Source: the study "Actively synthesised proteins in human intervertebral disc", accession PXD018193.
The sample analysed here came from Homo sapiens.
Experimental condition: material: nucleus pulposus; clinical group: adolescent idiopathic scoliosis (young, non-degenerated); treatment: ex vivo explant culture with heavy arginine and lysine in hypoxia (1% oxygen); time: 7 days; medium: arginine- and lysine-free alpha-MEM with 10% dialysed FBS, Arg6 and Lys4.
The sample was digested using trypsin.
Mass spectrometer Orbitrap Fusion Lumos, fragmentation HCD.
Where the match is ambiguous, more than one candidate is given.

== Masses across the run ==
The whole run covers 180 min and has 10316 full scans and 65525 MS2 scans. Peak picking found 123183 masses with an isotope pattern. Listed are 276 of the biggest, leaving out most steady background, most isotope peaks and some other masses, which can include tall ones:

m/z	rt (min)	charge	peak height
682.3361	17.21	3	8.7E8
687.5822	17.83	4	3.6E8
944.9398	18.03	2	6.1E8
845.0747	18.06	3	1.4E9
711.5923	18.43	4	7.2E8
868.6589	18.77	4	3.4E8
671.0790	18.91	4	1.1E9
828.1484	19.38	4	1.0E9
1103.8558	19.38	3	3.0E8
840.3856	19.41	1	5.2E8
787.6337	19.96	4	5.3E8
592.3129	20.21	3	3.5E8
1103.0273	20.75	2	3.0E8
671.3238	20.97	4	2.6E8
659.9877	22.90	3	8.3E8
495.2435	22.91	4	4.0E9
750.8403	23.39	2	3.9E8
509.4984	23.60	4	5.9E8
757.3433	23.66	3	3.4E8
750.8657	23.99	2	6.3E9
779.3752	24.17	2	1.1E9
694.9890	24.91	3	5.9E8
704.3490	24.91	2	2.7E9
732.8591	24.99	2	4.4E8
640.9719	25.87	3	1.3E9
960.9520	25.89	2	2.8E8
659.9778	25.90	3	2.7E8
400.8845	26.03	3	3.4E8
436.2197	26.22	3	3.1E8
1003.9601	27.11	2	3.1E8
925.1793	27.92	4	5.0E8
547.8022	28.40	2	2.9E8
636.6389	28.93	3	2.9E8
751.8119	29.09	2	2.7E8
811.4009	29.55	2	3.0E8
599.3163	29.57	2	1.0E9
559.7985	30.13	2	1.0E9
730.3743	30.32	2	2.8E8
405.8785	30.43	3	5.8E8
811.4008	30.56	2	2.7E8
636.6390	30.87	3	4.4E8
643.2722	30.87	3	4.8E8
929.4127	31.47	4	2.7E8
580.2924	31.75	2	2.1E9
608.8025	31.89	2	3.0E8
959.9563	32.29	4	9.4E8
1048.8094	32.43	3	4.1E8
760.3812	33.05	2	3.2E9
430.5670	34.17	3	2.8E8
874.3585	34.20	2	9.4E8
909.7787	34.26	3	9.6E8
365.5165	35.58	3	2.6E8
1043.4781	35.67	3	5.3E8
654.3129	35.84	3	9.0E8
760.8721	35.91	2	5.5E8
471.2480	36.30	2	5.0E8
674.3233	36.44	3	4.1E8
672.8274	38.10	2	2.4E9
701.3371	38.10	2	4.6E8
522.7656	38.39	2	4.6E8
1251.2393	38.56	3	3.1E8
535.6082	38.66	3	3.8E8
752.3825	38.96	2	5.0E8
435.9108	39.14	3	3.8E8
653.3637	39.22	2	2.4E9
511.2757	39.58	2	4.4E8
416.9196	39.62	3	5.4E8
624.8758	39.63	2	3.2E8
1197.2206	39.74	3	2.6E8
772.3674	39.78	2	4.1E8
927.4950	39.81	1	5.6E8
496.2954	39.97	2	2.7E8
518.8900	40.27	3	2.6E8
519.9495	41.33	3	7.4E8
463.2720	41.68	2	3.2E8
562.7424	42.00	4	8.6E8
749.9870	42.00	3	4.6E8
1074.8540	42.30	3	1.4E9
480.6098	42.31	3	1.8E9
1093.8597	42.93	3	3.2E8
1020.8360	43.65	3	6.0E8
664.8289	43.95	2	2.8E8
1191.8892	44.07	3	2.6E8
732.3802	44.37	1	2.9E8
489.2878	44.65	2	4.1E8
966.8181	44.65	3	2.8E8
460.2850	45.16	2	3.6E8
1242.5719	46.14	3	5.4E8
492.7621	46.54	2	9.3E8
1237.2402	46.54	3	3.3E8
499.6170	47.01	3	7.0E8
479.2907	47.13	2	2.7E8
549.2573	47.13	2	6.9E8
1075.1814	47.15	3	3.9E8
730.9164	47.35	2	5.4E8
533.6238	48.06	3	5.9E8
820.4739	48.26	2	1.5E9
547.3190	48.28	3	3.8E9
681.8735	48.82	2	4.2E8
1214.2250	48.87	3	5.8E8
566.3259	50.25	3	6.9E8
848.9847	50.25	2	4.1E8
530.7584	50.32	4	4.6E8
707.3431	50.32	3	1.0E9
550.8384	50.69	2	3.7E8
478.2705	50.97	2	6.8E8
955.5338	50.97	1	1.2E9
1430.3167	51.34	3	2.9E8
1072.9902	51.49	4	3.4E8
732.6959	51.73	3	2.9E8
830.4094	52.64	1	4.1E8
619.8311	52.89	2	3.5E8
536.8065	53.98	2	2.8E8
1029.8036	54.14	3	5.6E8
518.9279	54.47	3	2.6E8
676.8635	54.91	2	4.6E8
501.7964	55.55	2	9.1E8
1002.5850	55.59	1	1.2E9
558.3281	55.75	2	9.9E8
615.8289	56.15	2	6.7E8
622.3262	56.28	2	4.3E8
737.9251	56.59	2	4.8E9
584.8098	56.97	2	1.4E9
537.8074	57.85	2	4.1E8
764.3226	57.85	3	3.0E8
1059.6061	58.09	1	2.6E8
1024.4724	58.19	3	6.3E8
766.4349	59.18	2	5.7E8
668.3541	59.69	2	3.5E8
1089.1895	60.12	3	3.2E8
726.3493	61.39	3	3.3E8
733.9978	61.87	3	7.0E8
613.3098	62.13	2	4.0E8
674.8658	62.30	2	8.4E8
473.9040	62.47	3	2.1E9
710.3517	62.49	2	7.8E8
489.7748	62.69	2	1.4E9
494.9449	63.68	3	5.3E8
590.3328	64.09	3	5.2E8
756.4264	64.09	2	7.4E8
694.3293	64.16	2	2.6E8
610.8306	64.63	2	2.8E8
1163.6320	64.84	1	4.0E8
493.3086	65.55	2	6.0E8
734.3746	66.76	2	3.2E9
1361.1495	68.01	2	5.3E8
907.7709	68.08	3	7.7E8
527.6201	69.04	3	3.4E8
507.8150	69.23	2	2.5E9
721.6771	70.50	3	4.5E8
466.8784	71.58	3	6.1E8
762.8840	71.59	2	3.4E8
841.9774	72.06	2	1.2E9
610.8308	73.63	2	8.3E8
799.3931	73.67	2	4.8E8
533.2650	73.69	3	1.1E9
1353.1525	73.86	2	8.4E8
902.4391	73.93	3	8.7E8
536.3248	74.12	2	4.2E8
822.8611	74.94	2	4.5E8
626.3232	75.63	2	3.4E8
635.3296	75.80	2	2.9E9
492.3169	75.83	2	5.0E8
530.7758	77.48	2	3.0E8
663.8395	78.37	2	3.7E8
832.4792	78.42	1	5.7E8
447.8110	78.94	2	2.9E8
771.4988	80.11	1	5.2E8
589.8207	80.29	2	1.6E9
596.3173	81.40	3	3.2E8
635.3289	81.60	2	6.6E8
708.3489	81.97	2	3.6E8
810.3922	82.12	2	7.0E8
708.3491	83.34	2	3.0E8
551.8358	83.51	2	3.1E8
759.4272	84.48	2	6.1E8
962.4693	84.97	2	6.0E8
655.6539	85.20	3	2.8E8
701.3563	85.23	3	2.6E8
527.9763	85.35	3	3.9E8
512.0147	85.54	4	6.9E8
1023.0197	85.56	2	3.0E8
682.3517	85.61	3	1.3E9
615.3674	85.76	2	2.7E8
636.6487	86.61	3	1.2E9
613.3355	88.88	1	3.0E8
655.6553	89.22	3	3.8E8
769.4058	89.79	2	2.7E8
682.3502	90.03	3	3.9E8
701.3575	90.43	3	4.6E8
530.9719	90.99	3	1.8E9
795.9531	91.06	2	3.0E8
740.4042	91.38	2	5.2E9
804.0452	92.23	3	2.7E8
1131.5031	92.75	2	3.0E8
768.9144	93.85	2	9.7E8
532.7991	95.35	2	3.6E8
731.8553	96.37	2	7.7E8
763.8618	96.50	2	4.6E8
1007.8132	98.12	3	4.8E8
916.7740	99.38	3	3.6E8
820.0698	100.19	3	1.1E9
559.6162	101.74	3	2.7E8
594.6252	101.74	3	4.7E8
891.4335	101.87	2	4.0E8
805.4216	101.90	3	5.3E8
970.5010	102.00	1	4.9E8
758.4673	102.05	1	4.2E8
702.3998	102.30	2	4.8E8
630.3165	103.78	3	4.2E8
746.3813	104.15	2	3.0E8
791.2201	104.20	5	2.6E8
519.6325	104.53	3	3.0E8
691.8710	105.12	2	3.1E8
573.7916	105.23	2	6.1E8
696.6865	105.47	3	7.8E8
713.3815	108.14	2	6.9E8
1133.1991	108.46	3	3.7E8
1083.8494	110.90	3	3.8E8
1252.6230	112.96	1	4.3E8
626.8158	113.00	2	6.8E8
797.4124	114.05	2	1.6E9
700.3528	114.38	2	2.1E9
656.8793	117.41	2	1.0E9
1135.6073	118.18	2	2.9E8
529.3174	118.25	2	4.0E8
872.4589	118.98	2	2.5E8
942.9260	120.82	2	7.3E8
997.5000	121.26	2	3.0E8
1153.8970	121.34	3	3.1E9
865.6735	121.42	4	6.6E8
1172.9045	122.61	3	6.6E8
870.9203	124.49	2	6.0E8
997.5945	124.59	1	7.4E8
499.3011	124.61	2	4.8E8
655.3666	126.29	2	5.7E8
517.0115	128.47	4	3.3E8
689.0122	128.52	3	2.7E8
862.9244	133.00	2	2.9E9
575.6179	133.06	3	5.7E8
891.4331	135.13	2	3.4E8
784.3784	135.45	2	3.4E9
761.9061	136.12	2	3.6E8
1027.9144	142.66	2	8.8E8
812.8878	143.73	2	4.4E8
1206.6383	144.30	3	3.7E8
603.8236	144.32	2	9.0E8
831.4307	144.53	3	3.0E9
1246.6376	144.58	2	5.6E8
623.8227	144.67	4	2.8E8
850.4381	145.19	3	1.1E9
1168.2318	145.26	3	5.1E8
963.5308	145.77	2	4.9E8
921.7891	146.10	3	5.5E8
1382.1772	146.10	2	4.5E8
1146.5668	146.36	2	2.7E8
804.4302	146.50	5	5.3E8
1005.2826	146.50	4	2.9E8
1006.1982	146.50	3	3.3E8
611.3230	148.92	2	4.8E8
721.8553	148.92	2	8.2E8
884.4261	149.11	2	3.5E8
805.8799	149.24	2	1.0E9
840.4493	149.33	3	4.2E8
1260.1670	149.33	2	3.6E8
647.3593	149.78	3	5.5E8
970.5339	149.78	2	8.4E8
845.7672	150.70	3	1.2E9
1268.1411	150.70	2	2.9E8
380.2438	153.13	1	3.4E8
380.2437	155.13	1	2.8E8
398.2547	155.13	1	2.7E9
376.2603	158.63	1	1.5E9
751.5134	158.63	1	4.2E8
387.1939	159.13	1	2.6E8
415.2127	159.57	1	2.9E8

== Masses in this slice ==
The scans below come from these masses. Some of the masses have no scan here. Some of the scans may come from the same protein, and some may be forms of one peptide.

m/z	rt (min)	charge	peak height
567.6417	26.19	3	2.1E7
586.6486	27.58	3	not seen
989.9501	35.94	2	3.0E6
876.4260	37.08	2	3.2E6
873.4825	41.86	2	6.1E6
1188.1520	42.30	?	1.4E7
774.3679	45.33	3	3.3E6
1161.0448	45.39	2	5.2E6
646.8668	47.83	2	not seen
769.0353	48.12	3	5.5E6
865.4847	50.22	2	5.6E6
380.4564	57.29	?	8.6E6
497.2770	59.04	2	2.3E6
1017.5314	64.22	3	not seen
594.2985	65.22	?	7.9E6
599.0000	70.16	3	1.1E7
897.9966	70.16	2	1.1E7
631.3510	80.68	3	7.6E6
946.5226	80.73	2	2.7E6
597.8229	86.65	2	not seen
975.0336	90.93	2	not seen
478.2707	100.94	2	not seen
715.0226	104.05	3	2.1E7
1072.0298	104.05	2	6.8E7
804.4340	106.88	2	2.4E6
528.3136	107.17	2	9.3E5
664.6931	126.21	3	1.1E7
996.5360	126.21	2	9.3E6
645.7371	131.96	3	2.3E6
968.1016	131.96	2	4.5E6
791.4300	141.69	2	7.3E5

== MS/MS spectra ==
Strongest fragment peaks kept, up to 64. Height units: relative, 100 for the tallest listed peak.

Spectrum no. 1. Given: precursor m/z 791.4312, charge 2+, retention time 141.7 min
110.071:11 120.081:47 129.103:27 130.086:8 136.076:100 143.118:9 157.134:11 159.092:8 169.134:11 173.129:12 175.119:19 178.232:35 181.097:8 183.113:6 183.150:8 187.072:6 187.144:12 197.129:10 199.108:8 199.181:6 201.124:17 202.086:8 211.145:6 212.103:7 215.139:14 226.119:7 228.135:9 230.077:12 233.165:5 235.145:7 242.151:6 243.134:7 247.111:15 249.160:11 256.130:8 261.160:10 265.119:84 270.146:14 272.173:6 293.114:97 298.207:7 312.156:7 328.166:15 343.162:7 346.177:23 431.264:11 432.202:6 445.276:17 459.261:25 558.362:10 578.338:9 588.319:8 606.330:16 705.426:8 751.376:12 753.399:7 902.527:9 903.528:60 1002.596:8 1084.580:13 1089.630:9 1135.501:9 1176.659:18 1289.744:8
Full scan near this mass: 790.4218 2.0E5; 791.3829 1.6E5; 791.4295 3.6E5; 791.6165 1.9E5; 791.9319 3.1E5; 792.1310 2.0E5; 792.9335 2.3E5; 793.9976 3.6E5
Hits: {"YEISSVPTFLFFK(+4.03)": "high"}
Identified fragments:
298.207  y2
445.276  y3
558.362  y4
705.426  y5
903.528  y7
1002.596  y8
1089.630  y9
1176.659  y10
1289.744  y11
293.114  b2
265.119  a2
169.134  int. VP-28
173.129  int. IS-28
181.097  int. PT-18
183.113  int. IS-18
197.129  int. VP
199.108  int. PT
201.124  int. IS
215.139  int. EI-28
233.165  int. FL-28
243.134  int. EI
261.160  int. FL
328.166  int. PTF-18
346.177  int. PTF
459.261  int. PTFL
606.330  int. PTFLF
753.399  int. PTFLFF
120.081  Imm-F
136.076  Imm-Y

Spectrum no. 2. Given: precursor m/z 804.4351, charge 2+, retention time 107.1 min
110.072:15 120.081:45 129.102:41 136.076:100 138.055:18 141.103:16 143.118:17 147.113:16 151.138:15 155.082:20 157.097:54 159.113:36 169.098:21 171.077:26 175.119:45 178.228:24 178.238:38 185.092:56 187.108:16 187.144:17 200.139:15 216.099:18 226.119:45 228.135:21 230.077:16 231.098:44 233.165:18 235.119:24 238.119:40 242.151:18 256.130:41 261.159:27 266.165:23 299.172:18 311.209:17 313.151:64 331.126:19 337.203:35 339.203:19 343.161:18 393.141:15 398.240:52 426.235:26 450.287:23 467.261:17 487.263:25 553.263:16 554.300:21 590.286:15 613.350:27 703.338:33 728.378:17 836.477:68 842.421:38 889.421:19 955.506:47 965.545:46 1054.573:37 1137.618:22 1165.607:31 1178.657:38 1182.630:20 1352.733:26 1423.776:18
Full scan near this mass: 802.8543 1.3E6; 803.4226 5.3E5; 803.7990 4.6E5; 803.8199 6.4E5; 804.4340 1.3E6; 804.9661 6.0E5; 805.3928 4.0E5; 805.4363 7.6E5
Hits: {"SPAGLQVLNDYLADK(+4.03)": "high"}
Identified fragments:
151.138  y1
266.165  y2
337.203  y3
450.287  y4
613.350  y5
728.378  y6
842.421  y7
955.506  y8
1054.573  y9
1182.630  y10
1352.733  y12
1423.776  y13
185.092  b2
256.130  b3
313.151  b4
426.235  b5
554.300  b6
1165.607  y10-17
238.119  b3-18
157.097  a2
228.135  a3
398.240  a5
141.103  int. PA-28
169.098  int. PA
226.119  int. PAG
230.077  int. ND
242.151  int. LQ
299.172  int. GLQ
339.203  int. PAGL
343.161  int. LND
393.141  int. NDY
467.261  int. PAGLQ
136.076  Imm-Y

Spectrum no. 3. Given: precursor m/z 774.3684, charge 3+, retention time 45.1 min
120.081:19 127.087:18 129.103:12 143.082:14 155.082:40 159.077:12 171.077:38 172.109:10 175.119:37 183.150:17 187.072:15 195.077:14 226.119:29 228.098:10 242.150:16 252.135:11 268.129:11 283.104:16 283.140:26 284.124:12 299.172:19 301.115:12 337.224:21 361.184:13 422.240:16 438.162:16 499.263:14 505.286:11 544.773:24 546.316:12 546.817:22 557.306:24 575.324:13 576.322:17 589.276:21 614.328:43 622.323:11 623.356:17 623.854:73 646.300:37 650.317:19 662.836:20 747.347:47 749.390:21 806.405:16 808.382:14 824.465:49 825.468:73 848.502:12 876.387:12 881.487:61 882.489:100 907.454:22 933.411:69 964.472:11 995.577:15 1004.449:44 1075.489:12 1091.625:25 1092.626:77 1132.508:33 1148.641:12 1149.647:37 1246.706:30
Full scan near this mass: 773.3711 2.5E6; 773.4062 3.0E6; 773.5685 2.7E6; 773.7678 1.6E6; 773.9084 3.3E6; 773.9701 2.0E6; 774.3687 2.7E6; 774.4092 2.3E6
Hits: {"TGP(+15.99)P(+15.99)GPP(+15.99)GVVGPQGAAGETGPMGER": "very low", "TGPP(+15.99)GP(+15.99)P(+15.99)GVVGPQGAAGETGPMGER": "very low"}
The peaks do not settle the modification site.
Identified fragments (top candidate):
175.119  y1
361.184  y3
589.276  y5
646.300  y6
747.347  y7
876.387  y8
933.411  y9
1004.449  y10
1075.489  y11
1132.508  y12
159.077  b2
808.382  b9
907.454  b10
964.472  b11
268.129  int. P(+15.99)GP
283.140  int. GPQ
284.124  int. GP(+15.99)P(+15.99)

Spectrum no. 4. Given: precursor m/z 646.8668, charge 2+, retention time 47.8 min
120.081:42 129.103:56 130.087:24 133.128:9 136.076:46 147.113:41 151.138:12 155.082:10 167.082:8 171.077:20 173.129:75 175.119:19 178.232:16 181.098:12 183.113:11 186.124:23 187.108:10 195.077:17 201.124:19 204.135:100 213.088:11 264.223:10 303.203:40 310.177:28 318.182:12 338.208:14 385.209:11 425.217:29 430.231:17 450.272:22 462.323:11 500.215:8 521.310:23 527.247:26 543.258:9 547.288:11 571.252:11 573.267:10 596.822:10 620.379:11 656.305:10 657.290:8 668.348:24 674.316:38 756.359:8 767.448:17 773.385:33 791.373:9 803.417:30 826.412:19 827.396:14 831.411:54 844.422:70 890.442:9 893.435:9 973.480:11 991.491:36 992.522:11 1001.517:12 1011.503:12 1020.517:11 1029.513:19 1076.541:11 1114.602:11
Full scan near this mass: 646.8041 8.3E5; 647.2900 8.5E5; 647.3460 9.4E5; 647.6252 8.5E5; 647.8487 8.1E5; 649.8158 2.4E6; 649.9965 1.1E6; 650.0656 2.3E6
Hits: {"R(+6.02)FDVSGYPTLK(+4.03)": "very low", "R(+6.02)FDVSGYPTIK(+4.03)": "very low"}
The sequence fits with Ile and with Leu.
Identified fragments (top candidate):
151.138  y1
264.223  y2
462.323  y4
668.348  b6
831.411  b7
1029.513  b9
133.128  y1-18
1011.503  b9-18
803.417  a7
1001.517  a9
120.081  Imm-F
136.076  Imm-Y

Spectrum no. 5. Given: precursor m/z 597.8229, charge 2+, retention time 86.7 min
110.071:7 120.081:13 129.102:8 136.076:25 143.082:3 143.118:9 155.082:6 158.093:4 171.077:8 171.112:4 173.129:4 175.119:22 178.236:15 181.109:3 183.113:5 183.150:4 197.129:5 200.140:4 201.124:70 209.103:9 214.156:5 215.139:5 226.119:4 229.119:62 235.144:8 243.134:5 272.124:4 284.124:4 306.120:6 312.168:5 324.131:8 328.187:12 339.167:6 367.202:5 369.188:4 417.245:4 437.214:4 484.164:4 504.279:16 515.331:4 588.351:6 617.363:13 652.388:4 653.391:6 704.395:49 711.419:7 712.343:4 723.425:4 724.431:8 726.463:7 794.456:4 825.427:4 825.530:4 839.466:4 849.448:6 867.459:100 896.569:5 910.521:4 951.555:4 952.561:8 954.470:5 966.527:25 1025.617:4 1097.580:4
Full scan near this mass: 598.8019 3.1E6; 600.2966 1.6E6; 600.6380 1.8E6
Hits: {"DLVYSLSLER": "high"}
Identified fragments:
175.119  y1
417.245  y3
504.279  y4
617.363  y5
704.395  y6
867.459  y7
966.527  y8
229.119  b2
328.187  b3
158.093  y1-17
849.448  y7-18
201.124  a2
215.139  int. LE-28
243.134  int. LE
136.076  Imm-Y

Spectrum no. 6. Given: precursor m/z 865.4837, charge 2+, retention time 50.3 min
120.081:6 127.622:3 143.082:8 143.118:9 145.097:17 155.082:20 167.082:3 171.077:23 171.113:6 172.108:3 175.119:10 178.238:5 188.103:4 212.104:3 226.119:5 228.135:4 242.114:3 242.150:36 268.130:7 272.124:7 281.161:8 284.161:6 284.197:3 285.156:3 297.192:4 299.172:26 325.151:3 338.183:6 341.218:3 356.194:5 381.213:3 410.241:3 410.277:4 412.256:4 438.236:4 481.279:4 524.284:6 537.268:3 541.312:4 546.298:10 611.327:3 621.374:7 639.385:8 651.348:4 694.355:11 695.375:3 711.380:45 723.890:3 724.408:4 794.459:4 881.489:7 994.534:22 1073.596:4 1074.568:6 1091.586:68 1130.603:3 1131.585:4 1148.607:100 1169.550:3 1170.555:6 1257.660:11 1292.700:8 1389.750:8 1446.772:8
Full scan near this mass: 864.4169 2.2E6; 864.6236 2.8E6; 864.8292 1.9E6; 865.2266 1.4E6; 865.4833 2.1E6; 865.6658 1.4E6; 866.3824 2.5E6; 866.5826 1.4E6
Hits: no confident match

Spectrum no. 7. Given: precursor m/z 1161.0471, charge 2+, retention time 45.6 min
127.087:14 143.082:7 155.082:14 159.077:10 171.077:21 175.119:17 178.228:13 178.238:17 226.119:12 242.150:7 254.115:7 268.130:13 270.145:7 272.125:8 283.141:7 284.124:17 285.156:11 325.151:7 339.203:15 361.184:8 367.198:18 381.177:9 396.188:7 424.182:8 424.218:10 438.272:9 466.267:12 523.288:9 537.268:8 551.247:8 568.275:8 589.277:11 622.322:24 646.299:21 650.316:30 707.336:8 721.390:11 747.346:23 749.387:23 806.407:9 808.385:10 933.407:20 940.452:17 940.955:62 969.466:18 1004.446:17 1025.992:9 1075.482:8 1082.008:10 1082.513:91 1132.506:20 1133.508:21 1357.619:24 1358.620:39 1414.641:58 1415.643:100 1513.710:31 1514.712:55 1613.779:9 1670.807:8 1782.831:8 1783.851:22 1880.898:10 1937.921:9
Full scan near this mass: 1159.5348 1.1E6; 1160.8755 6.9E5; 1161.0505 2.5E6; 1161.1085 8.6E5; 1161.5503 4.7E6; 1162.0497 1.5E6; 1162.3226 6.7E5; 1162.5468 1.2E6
Hits: {"TGP(+15.99)P(+15.99)GPP(+15.99)GVVGPQGAAGETGPMGER": "medium"}
Identified fragments:
175.119  y1
361.184  y3
589.277  y5
646.299  y6
747.346  y7
933.407  y9
1004.446  y10
1075.482  y11
1132.506  y12
1357.619  y14
1414.641  y15
1513.710  y16
1782.831  y19
940.452  y20(2+)
1082.008  y23(2+)
159.077  b2
272.125  b3
808.385  b9
254.115  b3-18
424.182  b5-18
268.130  int. P(+15.99)GP
270.145  int. P(+15.99)GV
283.141  int. GPQ
284.124  int. GP(+15.99)P(+15.99)
325.151  int. GPP(+15.99)G
367.198  int. PP(+15.99)GV
381.177  int. P(+15.99)P(+15.99)GP
466.267  int. PP(+15.99)GVV
523.288  int. PP(+15.99)GVVG
537.268  int. P(+15.99)GPP(+15.99)GV
551.247  int. P(+15.99)P(+15.99)GPP(+15.99)G
1133.508  y12 isotope
1514.712  y16 isotope

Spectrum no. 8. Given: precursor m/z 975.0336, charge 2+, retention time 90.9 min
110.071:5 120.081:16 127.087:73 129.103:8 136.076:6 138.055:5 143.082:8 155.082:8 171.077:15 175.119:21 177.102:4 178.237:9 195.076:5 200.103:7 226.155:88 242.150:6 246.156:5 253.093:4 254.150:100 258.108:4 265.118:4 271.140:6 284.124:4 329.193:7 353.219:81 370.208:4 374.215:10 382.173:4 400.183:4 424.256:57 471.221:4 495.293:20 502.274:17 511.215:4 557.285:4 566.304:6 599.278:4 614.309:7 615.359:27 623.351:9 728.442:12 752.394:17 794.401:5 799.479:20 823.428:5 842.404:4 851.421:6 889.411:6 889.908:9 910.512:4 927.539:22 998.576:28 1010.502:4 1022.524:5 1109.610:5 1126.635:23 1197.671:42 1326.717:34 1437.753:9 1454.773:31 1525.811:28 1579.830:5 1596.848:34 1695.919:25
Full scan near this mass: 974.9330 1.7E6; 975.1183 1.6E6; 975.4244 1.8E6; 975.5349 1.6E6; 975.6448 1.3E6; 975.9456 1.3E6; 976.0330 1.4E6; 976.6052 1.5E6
Hits: {"GPVVAAQEAQAQAILQQAR": "high"}
Identified fragments:
175.119  y1
246.156  y2
374.215  y3
502.274  y4
615.359  y5
728.442  y6
799.479  y7
927.539  y8
998.576  y9
1126.635  y10
1197.671  y11
1326.717  y12
1454.773  y13
1525.811  y14
1596.848  y15
1695.919  y16
155.082  b2
254.150  b3
353.219  b4
424.256  b5
495.293  b6
623.351  b7
752.394  b8
823.428  b9
1022.524  b11
910.512  y8-17
1109.610  y10-17
1437.753  y13-17
1579.830  y15-17
127.087  a2
226.155  a3
143.082  int. AA
200.103  int. AQ
242.150  int. LQ
258.108  int. QE
271.140  int. AAQ
370.208  int. LQQ
400.183  int. AAQE

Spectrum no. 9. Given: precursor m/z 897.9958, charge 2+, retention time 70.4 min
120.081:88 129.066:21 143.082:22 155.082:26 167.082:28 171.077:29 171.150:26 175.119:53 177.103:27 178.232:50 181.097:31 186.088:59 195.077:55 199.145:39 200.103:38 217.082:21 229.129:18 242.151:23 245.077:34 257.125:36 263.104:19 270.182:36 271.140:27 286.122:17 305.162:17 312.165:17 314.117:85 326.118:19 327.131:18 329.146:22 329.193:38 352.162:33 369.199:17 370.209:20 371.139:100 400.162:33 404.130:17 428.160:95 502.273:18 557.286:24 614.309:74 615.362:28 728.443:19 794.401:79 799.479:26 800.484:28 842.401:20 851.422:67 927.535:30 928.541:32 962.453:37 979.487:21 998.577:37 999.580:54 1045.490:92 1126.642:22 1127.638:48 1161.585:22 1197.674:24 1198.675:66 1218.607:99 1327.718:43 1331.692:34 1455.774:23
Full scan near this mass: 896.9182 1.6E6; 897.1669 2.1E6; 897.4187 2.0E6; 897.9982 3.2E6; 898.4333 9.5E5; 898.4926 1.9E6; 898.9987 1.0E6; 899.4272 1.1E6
Against scan 8, the neutral mass is about 154.08 Da lighter. Recurring here: scan 8's y4, y5, y6, y7, y8, y9, y10 and y11. Moved by the same mass: that scan's b4 to 199.145 (b2 here), b5 to 270.182 (b3 here).
Hits: {"VVAAQEAQAQAILQQAR": "high"}
Identified fragments:
175.119  y1
502.273  y4
615.362  y5
728.443  y6
799.479  y7
927.535  y8
998.577  y9
1126.642  y10
1197.674  y11
199.145  b2
270.182  b3
229.129  y2-17
851.422  b9-17
979.487  b10-17
171.150  a2
928.541  y8 isotope

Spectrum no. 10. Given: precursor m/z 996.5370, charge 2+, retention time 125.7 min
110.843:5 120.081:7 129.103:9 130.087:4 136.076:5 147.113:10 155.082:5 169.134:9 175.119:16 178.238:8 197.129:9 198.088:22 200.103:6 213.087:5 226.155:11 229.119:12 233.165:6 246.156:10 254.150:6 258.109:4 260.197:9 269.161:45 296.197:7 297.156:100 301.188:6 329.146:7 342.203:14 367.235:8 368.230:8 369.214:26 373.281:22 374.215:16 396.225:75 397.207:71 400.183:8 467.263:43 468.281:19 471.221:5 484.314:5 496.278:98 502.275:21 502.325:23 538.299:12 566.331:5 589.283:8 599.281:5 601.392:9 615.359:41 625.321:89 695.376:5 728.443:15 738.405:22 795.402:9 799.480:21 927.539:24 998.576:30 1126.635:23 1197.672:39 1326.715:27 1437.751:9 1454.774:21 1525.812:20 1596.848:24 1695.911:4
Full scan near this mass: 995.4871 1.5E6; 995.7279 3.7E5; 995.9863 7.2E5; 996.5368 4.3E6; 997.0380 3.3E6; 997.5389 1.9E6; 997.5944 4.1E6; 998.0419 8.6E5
Relative to scan 8, the neutral mass is about 43.01 Da heavier. The peaks in common include scan 8's y9, y10, y11, y12, y13, y14, y15 and y16. Moved by the same mass: scan 8's b2 to 198.088, b3 to 297.156, b4 to 396.225, b5 to 467.263, b6 to 538.299.
Hits: {"(+43.01)-GPVVAAQEAQAQAILQQAR": "fairly high"}
Identified fragments:
175.119  y1
246.156  y2
374.215  y3
502.275  y4
615.359  y5
728.443  y6
799.480  y7
927.539  y8
998.576  y9
1126.635  y10
1197.672  y11
1326.715  y12
1454.774  y13
1525.812  y14
1596.848  y15
1695.911  y16
198.088  b2
297.156  b3
396.225  b4
467.263  b5
538.299  b6
795.402  b8
1437.751  y13-17
269.161  a3
368.230  a4
169.134  int. PV-28
197.129  int. PV
200.103  int. AQ
258.109  int. QE
296.197  int. PVV
329.146  int. AQE
367.235  int. PVVA
400.183  int. AAQE
566.331  int. PVVAAQ

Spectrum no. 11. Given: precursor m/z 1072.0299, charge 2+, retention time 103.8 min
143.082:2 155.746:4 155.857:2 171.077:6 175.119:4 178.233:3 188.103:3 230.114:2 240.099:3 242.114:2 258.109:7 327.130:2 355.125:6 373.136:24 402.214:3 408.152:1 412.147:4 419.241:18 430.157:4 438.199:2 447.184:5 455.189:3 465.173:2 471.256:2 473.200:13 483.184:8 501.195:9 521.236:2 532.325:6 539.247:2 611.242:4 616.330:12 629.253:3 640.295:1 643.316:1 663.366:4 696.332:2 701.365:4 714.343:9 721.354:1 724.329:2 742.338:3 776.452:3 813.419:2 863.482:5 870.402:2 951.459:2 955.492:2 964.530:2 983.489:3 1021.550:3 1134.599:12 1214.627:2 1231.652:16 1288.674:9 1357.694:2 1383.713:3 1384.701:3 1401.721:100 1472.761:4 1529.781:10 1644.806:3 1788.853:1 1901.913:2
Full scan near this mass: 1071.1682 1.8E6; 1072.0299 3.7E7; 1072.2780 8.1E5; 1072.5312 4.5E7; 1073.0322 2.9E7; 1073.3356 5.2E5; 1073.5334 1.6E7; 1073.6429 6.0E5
Hits: {"AGLP(+15.99)GSDGAP(+15.99)GPP(+15.99)GTSLMLPFR": "fairly high"}
Identified fragments:
175.119  y1
419.241  y3
532.325  y4
663.366  y5
776.452  y6
863.482  y7
964.530  y8
1021.550  y9
1134.599  y10
1231.652  y11
616.330  y11(2+)
1288.674  y12
1401.721  y13
701.365  y13(2+)
1472.761  y14
1529.781  y15
1644.806  y16
1788.853  y18
1901.913  y19
951.459  y19(2+)
742.338  b9
402.214  y3-17
1214.627  y11-17
1383.713  y13-18
1384.701  y13-17
724.329  b9-18
714.343  a9
143.082  int. P(+15.99)G-28
171.077  int. P(+15.99)G
240.099  int. P(+15.99)GS-18
242.114  int. GAP(+15.99)
258.109  int. P(+15.99)GS
373.136  int. P(+15.99)GSD
430.157  int. P(+15.99)GSDG
438.199  int. P(+15.99)GPP(+15.99)G
501.195  int. P(+15.99)GSDGA
539.247  int. P(+15.99)GPP(+15.99)GT

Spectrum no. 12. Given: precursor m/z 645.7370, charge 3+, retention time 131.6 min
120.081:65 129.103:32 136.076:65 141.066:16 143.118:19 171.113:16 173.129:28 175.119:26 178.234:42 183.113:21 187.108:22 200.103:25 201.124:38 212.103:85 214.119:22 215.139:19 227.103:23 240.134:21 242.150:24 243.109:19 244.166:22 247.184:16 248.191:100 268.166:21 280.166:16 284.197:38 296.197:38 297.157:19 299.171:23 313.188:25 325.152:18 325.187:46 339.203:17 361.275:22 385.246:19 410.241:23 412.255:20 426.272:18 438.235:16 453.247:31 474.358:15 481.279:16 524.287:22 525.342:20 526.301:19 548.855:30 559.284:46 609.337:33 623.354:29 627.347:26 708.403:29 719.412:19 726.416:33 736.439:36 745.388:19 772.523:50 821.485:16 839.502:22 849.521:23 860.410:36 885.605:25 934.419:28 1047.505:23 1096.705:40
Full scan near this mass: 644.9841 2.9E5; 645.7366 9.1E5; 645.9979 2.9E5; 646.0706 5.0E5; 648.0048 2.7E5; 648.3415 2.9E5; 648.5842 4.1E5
Hits: {"VTIAQGGVLPNIQAVLLPK(+4.03)": "high"}
Identified fragments:
248.191  y2
361.275  y3
474.358  y4
772.523  y7
885.605  y8
1096.705  y10
548.855  y10(2+)
201.124  b2
385.246  b4
627.347  b7
726.416  b8
839.502  b9
183.113  b2-18
296.197  b3-18
609.337  b7-18
708.403  b8-18
821.485  b9-18
173.129  a2
214.119  int. GGV
243.109  int. QGG
284.197  int. AVL
299.171  int. QAV
313.188  int. IAQ
325.187  int. LPN
412.255  int. IQAV
453.247  int. PNIQ
524.287  int. PNIQA
623.354  int. PNIQAV

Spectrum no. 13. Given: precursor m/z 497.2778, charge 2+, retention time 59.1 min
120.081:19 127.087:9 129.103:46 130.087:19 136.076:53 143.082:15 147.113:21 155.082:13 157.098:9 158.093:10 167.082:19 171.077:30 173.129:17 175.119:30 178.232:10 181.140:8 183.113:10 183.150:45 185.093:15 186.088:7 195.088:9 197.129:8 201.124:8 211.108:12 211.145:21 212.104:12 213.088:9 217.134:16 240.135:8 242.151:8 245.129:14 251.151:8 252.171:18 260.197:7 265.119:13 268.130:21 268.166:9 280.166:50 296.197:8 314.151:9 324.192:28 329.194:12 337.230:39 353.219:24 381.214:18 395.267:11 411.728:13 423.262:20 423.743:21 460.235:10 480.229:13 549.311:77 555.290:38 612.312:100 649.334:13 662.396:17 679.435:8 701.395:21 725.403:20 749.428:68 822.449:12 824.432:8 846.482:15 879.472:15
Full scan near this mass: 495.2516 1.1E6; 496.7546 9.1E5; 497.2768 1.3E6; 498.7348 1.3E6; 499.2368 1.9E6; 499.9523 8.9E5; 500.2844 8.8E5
Hits: {"FPSLPDGVR(+6.02)": "high"}
Identified fragments:
181.140  y1
337.230  y3
549.311  y5
662.396  y6
749.428  y7
846.482  y8
423.743  y8(2+)
245.129  b2
314.151  b3-18
217.134  a2
120.081  Imm-F

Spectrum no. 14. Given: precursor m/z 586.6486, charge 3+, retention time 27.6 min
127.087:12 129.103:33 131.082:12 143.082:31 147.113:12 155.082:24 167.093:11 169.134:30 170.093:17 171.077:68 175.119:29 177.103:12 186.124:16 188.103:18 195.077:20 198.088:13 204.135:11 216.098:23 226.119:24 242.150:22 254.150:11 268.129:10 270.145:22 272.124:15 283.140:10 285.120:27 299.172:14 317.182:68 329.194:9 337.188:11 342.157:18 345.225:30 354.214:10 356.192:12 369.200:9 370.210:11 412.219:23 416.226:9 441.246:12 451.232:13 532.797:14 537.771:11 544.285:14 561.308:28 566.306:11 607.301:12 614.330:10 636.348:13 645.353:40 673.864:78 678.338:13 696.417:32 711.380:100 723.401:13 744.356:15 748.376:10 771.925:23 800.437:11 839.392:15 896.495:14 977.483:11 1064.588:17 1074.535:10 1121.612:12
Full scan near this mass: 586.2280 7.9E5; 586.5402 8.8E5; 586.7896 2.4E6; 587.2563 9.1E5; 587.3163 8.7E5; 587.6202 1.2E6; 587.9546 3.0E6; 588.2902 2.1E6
Hits: {"(+57.02)-TGPVGPAGPAGKPGPDGLR": "medium"}
Identified fragments:
175.119  y1
345.225  y3
614.330  y6
711.380  y7
356.192  y7(2+)
896.495  y9
1064.588  y11
532.797  y11(2+)
1121.612  y12
561.308  y12(2+)
645.353  y14(2+)
673.864  y15(2+)
723.401  y16(2+)
771.925  y17(2+)
800.437  y18(2+)
216.098  b2
412.219  b4
636.348  y14-18(2+)
198.088  b2-18
451.232  b5-18
131.082  a1
188.103  a2
127.087  int. GP-28
155.082  int. GP
186.124  int. GK
226.119  int. GPA
254.150  int. GPV
283.140  int. GPAG
354.214  int. PAGK

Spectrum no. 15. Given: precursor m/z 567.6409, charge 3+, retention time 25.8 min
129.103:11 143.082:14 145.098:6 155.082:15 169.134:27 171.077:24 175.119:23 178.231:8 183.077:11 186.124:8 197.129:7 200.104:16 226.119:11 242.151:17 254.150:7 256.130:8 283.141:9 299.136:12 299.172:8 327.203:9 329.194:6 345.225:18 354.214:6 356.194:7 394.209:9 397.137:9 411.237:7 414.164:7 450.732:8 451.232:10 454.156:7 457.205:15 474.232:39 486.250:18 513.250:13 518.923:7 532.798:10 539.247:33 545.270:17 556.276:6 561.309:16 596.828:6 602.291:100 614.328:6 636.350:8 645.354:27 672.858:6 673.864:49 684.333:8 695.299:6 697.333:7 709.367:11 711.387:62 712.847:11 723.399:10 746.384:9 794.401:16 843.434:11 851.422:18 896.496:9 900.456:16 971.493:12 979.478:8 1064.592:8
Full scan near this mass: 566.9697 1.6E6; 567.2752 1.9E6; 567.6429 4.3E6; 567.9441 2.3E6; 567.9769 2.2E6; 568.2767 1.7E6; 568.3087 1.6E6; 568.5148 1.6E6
Hits: {"TGPVGPAGPAGKPGPDGLR": "high"}
Identified fragments:
175.119  y1
345.225  y3
614.328  y6
711.387  y7
356.194  y7(2+)
896.496  y9
1064.592  y11
532.798  y11(2+)
561.309  y12(2+)
596.828  y13(2+)
645.354  y14(2+)
673.864  y15(2+)
723.399  y16(2+)
256.130  b3
411.237  y8-18(2+)
636.350  y14-18(2+)
394.209  b5-18
226.119  int. GPA
254.150  int. GPV
283.141  int. GPAG
354.214  int. PAGK
451.232  int. PAGPAG

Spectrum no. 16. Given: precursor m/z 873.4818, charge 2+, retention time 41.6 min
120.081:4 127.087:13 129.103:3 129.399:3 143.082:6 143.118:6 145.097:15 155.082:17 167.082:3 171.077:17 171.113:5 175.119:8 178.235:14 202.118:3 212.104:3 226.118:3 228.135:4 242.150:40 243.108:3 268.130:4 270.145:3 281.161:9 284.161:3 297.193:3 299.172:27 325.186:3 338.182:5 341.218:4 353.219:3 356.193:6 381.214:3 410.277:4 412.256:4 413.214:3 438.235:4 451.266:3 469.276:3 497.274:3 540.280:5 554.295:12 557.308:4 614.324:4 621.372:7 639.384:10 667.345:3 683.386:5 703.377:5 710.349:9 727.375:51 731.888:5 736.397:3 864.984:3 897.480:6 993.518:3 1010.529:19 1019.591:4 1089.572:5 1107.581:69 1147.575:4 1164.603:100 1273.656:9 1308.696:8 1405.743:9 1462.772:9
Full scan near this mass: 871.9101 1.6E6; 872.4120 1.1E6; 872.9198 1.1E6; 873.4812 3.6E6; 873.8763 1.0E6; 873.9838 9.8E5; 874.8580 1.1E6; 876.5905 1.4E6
Hits: unknown

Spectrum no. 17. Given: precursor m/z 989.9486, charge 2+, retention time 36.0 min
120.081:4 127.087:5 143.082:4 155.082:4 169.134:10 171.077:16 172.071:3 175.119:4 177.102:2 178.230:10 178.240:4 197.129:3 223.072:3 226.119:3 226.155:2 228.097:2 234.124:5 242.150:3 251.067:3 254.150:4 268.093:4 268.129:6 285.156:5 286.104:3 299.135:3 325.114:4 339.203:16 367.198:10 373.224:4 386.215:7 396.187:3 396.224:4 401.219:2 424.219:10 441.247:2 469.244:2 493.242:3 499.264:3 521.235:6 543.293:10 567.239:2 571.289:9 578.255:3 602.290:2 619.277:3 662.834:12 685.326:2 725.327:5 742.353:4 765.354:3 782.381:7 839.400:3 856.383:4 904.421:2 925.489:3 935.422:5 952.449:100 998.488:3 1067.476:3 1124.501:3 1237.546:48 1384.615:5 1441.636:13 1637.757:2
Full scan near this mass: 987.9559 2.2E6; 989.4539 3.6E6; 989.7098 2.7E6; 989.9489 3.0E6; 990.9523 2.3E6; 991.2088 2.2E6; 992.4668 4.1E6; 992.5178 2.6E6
Hits: {"GNP(+15.99)GPVGFP(+15.99)GDP(+15.99)GPP(+15.99)GEGGPR": "medium"}
Identified fragments:
175.119  y1
386.215  y4
685.326  y7
782.381  y8
839.400  y9
952.449  y10
1067.476  y11
1124.501  y12
1237.546  y13
619.277  y13(2+)
1384.615  y14
1441.636  y15
1637.757  y17
904.421  y19(2+)
172.071  b2
742.353  b8
765.354  y8-17
935.422  y10-17
268.093  b3-17
325.114  b4-17
521.235  b6-17
578.255  b7-17
725.327  b8-17
127.087  int. GP-28
143.082  int. P(+15.99)G-28
155.082  int. GP
169.134  int. PV-28
171.077  int. P(+15.99)G
197.129  int. PV
228.097  int. NP(+15.99)
254.150  int. GPV
268.129  int. P(+15.99)GP
286.104  int. P(+15.99)GD
367.198  int. P(+15.99)GPV
401.219  int. PVGF
424.219  int. P(+15.99)GPVG
567.239  int. P(+15.99)GPP(+15.99)GE
571.289  int. P(+15.99)GPVGF
120.081  Imm-F

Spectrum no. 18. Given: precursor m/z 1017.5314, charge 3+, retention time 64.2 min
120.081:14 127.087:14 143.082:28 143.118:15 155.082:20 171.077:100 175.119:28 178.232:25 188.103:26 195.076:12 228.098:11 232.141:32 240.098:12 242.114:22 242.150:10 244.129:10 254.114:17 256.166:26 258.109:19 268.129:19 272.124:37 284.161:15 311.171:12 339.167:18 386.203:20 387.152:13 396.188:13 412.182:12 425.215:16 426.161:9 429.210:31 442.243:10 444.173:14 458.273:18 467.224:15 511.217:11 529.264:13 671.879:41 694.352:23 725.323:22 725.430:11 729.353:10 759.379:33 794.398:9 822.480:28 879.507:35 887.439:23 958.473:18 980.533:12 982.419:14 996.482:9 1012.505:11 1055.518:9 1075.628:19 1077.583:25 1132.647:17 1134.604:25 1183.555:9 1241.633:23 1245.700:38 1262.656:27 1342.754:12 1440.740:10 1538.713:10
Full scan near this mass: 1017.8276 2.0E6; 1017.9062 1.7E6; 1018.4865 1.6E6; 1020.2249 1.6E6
Hits: {"GLP(+15.99)GSVGQQGRP(+15.99)GATGQAGPP(+15.99)GPVGPPGLP(+15.99)GLR": "very low"}
Identified fragments:
175.119  y1
458.273  y4
725.430  y7
822.480  y8
879.507  y9
1075.628  y11
1132.647  y12
1245.700  y13
1342.754  y14
671.879  y14(2+)
1077.583  y23(2+)
1262.656  y27(2+)
1440.740  y31(2+)
284.161  b3
694.352  b8-18
143.118  a2
256.166  a3
240.098  int. P(+15.99)GS-18
242.114  int. P(+15.99)GA
244.129  int. GSV
258.109  int. P(+15.99)GS
268.129  int. GPP(+15.99)
311.171  int. GPVG
339.167  int. AGPP(+15.99)

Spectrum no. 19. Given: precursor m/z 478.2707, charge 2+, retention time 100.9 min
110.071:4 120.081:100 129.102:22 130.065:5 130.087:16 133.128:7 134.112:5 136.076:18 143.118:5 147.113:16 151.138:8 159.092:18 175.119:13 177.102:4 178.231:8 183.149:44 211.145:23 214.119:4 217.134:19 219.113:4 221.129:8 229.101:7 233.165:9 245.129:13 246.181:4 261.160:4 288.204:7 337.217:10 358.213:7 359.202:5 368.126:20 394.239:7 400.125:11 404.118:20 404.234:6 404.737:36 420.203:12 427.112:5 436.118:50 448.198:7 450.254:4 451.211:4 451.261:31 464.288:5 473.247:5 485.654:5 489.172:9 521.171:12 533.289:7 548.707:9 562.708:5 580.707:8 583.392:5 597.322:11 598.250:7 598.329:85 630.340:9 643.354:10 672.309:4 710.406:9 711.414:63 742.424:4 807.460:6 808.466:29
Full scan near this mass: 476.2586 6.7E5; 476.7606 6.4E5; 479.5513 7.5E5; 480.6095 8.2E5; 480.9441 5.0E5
Hits: {"FPLFGGWK(+4.03)": "high"}
Identified fragments:
151.138  y1
337.217  y2
394.239  y3
451.261  y4
598.329  y5
711.414  y6
808.466  y7
404.737  y7(2+)
245.129  b2
358.213  b3
133.128  y1-18
134.112  y1-17
217.134  a2
183.149  int. PL-28
211.145  int. PL
233.165  int. LF-28
261.160  int. LF
448.198  int. FGGW
120.081  Imm-F
159.092  Imm-W

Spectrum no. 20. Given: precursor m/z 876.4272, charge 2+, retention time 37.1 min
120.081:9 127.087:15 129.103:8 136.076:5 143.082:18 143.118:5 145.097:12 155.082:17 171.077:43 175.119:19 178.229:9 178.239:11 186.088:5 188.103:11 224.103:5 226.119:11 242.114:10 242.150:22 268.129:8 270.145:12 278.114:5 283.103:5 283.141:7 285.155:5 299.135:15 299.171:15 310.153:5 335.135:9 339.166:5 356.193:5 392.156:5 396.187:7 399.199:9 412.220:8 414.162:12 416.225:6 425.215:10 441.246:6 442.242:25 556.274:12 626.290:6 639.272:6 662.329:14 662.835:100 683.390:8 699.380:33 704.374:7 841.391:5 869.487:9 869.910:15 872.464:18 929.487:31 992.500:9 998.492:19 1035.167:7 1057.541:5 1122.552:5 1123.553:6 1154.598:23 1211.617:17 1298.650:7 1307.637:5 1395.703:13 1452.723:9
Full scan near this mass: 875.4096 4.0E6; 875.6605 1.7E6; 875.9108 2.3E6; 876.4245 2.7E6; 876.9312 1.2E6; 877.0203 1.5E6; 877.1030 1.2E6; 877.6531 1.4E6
Hits: {"GNQGPSGPQGPLGYP(+15.99)GPR": "medium"}
Identified fragments:
175.119  y1
442.242  y4
662.329  y6
872.464  y8
929.487  y9
1057.541  y10
1154.598  y11
1211.617  y12
1298.650  y13
1395.703  y14
1452.723  y15
425.215  y4-17
283.103  b3-17
224.103  int. GPS-18
242.114  int. GPS
268.129  int. P(+15.99)GP
283.141  int. QGP
299.135  int. GPSG
339.166  int. PSGP
136.076  Imm-Y

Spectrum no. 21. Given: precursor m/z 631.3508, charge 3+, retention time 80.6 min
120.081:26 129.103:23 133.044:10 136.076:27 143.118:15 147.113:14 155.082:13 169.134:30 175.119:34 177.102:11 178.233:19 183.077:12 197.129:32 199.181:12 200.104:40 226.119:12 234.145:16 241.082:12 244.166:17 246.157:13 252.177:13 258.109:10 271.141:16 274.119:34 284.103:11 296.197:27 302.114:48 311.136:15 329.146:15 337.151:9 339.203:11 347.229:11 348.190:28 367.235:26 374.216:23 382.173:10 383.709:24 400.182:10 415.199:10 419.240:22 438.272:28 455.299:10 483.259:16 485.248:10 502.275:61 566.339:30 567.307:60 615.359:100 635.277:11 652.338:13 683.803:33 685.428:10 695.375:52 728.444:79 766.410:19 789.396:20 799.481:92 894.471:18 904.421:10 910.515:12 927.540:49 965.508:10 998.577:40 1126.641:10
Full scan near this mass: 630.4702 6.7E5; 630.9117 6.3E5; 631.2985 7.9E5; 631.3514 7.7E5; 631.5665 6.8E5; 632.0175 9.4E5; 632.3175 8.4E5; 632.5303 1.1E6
Against scan 8, this peptide measures about 57.02 Da lighter. Shared peaks include scan 8's y3, y4, y5, y6, y7, y8, y9 and y10. Shifted by that mass: scan 8's b3 to 197.129 (b2 here), b4 to 296.197 (b3 here), b5 to 367.235 (b4 here), b6 to 438.272 (b5 here), b8 to 695.375 (b7 here).
Hits: {"PVVAAQEAQAQAILQQAR": "high"}
Identified fragments:
175.119  y1
246.157  y2
374.216  y3
502.275  y4
615.359  y5
728.444  y6
799.481  y7
927.540  y8
998.577  y9
1126.641  y10
197.129  b2
296.197  b3
367.235  b4
438.272  b5
695.375  b7
766.410  b8
894.471  b9
965.508  b10
485.248  y4-17
910.515  y8-17
169.134  a2
200.104  int. AQ
258.109  int. QE
271.141  int. AAQ
311.136  int. AQE-18
329.146  int. AQE
400.182  int. AAQE

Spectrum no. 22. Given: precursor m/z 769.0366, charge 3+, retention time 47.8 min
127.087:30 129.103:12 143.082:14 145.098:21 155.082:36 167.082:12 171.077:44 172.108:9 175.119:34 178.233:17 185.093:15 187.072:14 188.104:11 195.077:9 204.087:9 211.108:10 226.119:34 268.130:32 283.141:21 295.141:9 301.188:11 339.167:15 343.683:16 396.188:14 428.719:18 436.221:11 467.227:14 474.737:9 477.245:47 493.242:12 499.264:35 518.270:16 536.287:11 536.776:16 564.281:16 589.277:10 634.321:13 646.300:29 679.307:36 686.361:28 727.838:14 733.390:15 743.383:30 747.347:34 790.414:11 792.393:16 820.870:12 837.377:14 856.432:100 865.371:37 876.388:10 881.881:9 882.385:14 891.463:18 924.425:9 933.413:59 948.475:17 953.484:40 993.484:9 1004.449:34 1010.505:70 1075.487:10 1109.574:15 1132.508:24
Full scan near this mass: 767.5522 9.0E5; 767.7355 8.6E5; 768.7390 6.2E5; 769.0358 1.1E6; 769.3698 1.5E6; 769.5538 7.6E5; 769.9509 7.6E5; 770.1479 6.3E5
Hits: {"TGPP(+15.99)GPP(+15.99)GVVGPQGAAGETGPMGER": "low"}
Identified fragments:
175.119  y1
589.277  y5
295.141  y5(2+)
646.300  y6
747.347  y7
876.388  y8
933.413  y9
1004.449  y10
1075.487  y11
1132.508  y12
679.307  y14(2+)
792.393  b9
891.463  b10
948.475  b11
268.130  int. GPP(+15.99)
283.141  int. GPQ

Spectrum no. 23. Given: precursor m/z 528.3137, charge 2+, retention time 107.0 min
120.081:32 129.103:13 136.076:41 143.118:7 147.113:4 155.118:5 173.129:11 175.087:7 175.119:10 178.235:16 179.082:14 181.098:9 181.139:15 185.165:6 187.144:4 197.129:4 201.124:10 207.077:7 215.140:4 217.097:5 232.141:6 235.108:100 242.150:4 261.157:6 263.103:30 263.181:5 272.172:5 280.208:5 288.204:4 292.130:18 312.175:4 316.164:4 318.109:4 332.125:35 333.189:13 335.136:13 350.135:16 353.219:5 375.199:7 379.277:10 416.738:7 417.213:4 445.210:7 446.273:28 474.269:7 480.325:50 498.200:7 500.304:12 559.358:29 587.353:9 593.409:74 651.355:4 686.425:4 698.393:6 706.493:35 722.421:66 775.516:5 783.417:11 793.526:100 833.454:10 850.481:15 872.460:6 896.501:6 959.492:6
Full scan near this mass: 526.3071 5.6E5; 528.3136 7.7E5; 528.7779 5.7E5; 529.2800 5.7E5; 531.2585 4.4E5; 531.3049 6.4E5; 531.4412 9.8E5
Hits: {"DFSLLTVVR(+6.02)": "high"}
Identified fragments:
181.139  y1
280.208  y2
379.277  y3
480.325  y4
593.409  y5
706.493  y6
793.526  y7
263.103  b2
350.135  b3
263.181  y2-17
288.204  y5-18(2+)
775.516  y7-18
332.125  b3-18
445.210  b4-18
235.108  a2
173.129  int. SL-28
187.144  int. LT-28
197.129  int. LT-18
201.124  int. SL
215.140  int. LT
120.081  Imm-F

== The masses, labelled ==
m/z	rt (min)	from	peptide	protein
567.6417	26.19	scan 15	TGPVGPAGPAGKPGPDGLR	COL11A2
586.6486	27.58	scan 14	(+57.02)-TGPVGPAGPAGKPGPDGLR (uncertain)	COL11A2, if the peptide is right
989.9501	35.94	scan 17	GNP(+15.99)GPVGFP(+15.99)GDP(+15.99)GPP(+15.99)GEGGPR (uncertain)	COL11A2, if the peptide is right
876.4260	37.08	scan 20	GNQGPSGPQGPLGYP(+15.99)GPR (uncertain)	COL11A2, if the peptide is right
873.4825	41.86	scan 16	no label	-
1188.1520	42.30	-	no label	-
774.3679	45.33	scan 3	TGP(+15.99)P(+15.99)GPP(+15.99)GVVGPQGAAGETGPMGER (only a guess)	COL11A2, if the peptide is right
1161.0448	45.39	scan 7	TGP(+15.99)P(+15.99)GPP(+15.99)GVVGPQGAAGETGPMGER (uncertain)	COL11A2, if the peptide is right
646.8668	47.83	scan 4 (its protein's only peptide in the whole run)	R(+6.02)FDVSGYPTLK(+4.03) (only a guess)	PDIA4, if the peptide is right (rests on one peptide)
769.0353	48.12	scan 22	TGPP(+15.99)GPP(+15.99)GVVGPQGAAGETGPMGER (uncertain)	COL11A2, if the peptide is right
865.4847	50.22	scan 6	no label	-
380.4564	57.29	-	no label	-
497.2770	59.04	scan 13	FPSLPDGVR(+6.02)	COL11A2
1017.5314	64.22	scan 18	GLP(+15.99)GSVGQQGRP(+15.99)GATGQAGPP(+15.99)GPVGPPGLP(+15.99)GLR (only a guess)	COL11A2, if the peptide is right
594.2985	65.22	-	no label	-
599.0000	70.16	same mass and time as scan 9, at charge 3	VVAAQEAQAQAILQQAR	COL11A2
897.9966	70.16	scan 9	VVAAQEAQAQAILQQAR	COL11A2
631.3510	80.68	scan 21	PVVAAQEAQAQAILQQAR	COL11A2
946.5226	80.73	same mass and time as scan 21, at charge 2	PVVAAQEAQAQAILQQAR	COL11A2
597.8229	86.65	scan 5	DLVYSLSLER	SEMA3E
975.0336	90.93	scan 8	GPVVAAQEAQAQAILQQAR	COL11A2
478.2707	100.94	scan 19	FPLFGGWK(+4.03)	RPN1
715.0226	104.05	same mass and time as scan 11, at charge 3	AGLP(+15.99)GSDGAP(+15.99)GPP(+15.99)GTSLMLPFR	COL11A2
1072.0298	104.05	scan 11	AGLP(+15.99)GSDGAP(+15.99)GPP(+15.99)GTSLMLPFR	COL11A2
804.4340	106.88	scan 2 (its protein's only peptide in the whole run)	SPAGLQVLNDYLADK(+4.03)	EEF1B2 (rests on one peptide)
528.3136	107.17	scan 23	DFSLLTVVR(+6.02)	COL11A2
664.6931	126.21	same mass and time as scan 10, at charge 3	(+43.01)-GPVVAAQEAQAQAILQQAR	COL11A2
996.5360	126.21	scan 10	(+43.01)-GPVVAAQEAQAQAILQQAR	COL11A2
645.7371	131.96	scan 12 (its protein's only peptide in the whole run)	VTIAQGGVLPNIQAVLLPK(+4.03)	H2AC1 (or a close relative) (rests on one peptide)
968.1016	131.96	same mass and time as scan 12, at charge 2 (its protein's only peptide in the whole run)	VTIAQGGVLPNIQAVLLPK(+4.03)	H2AC1 (or a close relative) (rests on one peptide)
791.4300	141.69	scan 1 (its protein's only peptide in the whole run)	YEISSVPTFLFFK(+4.03)	GLRX3 (rests on one peptide)

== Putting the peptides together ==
- Scans 8, 9, 10, 11, 13, 15, 21 and 23: 7 peptides of Collagen alpha-2(XI) chain (COL11A2, P13942). These scans cover residues 40-48, 83-91, 434-455, 464-482 and 1350-1368 of its 1736 residues. Scans 3, 7, 14, 17, 18, 20 and 22 may belong here too.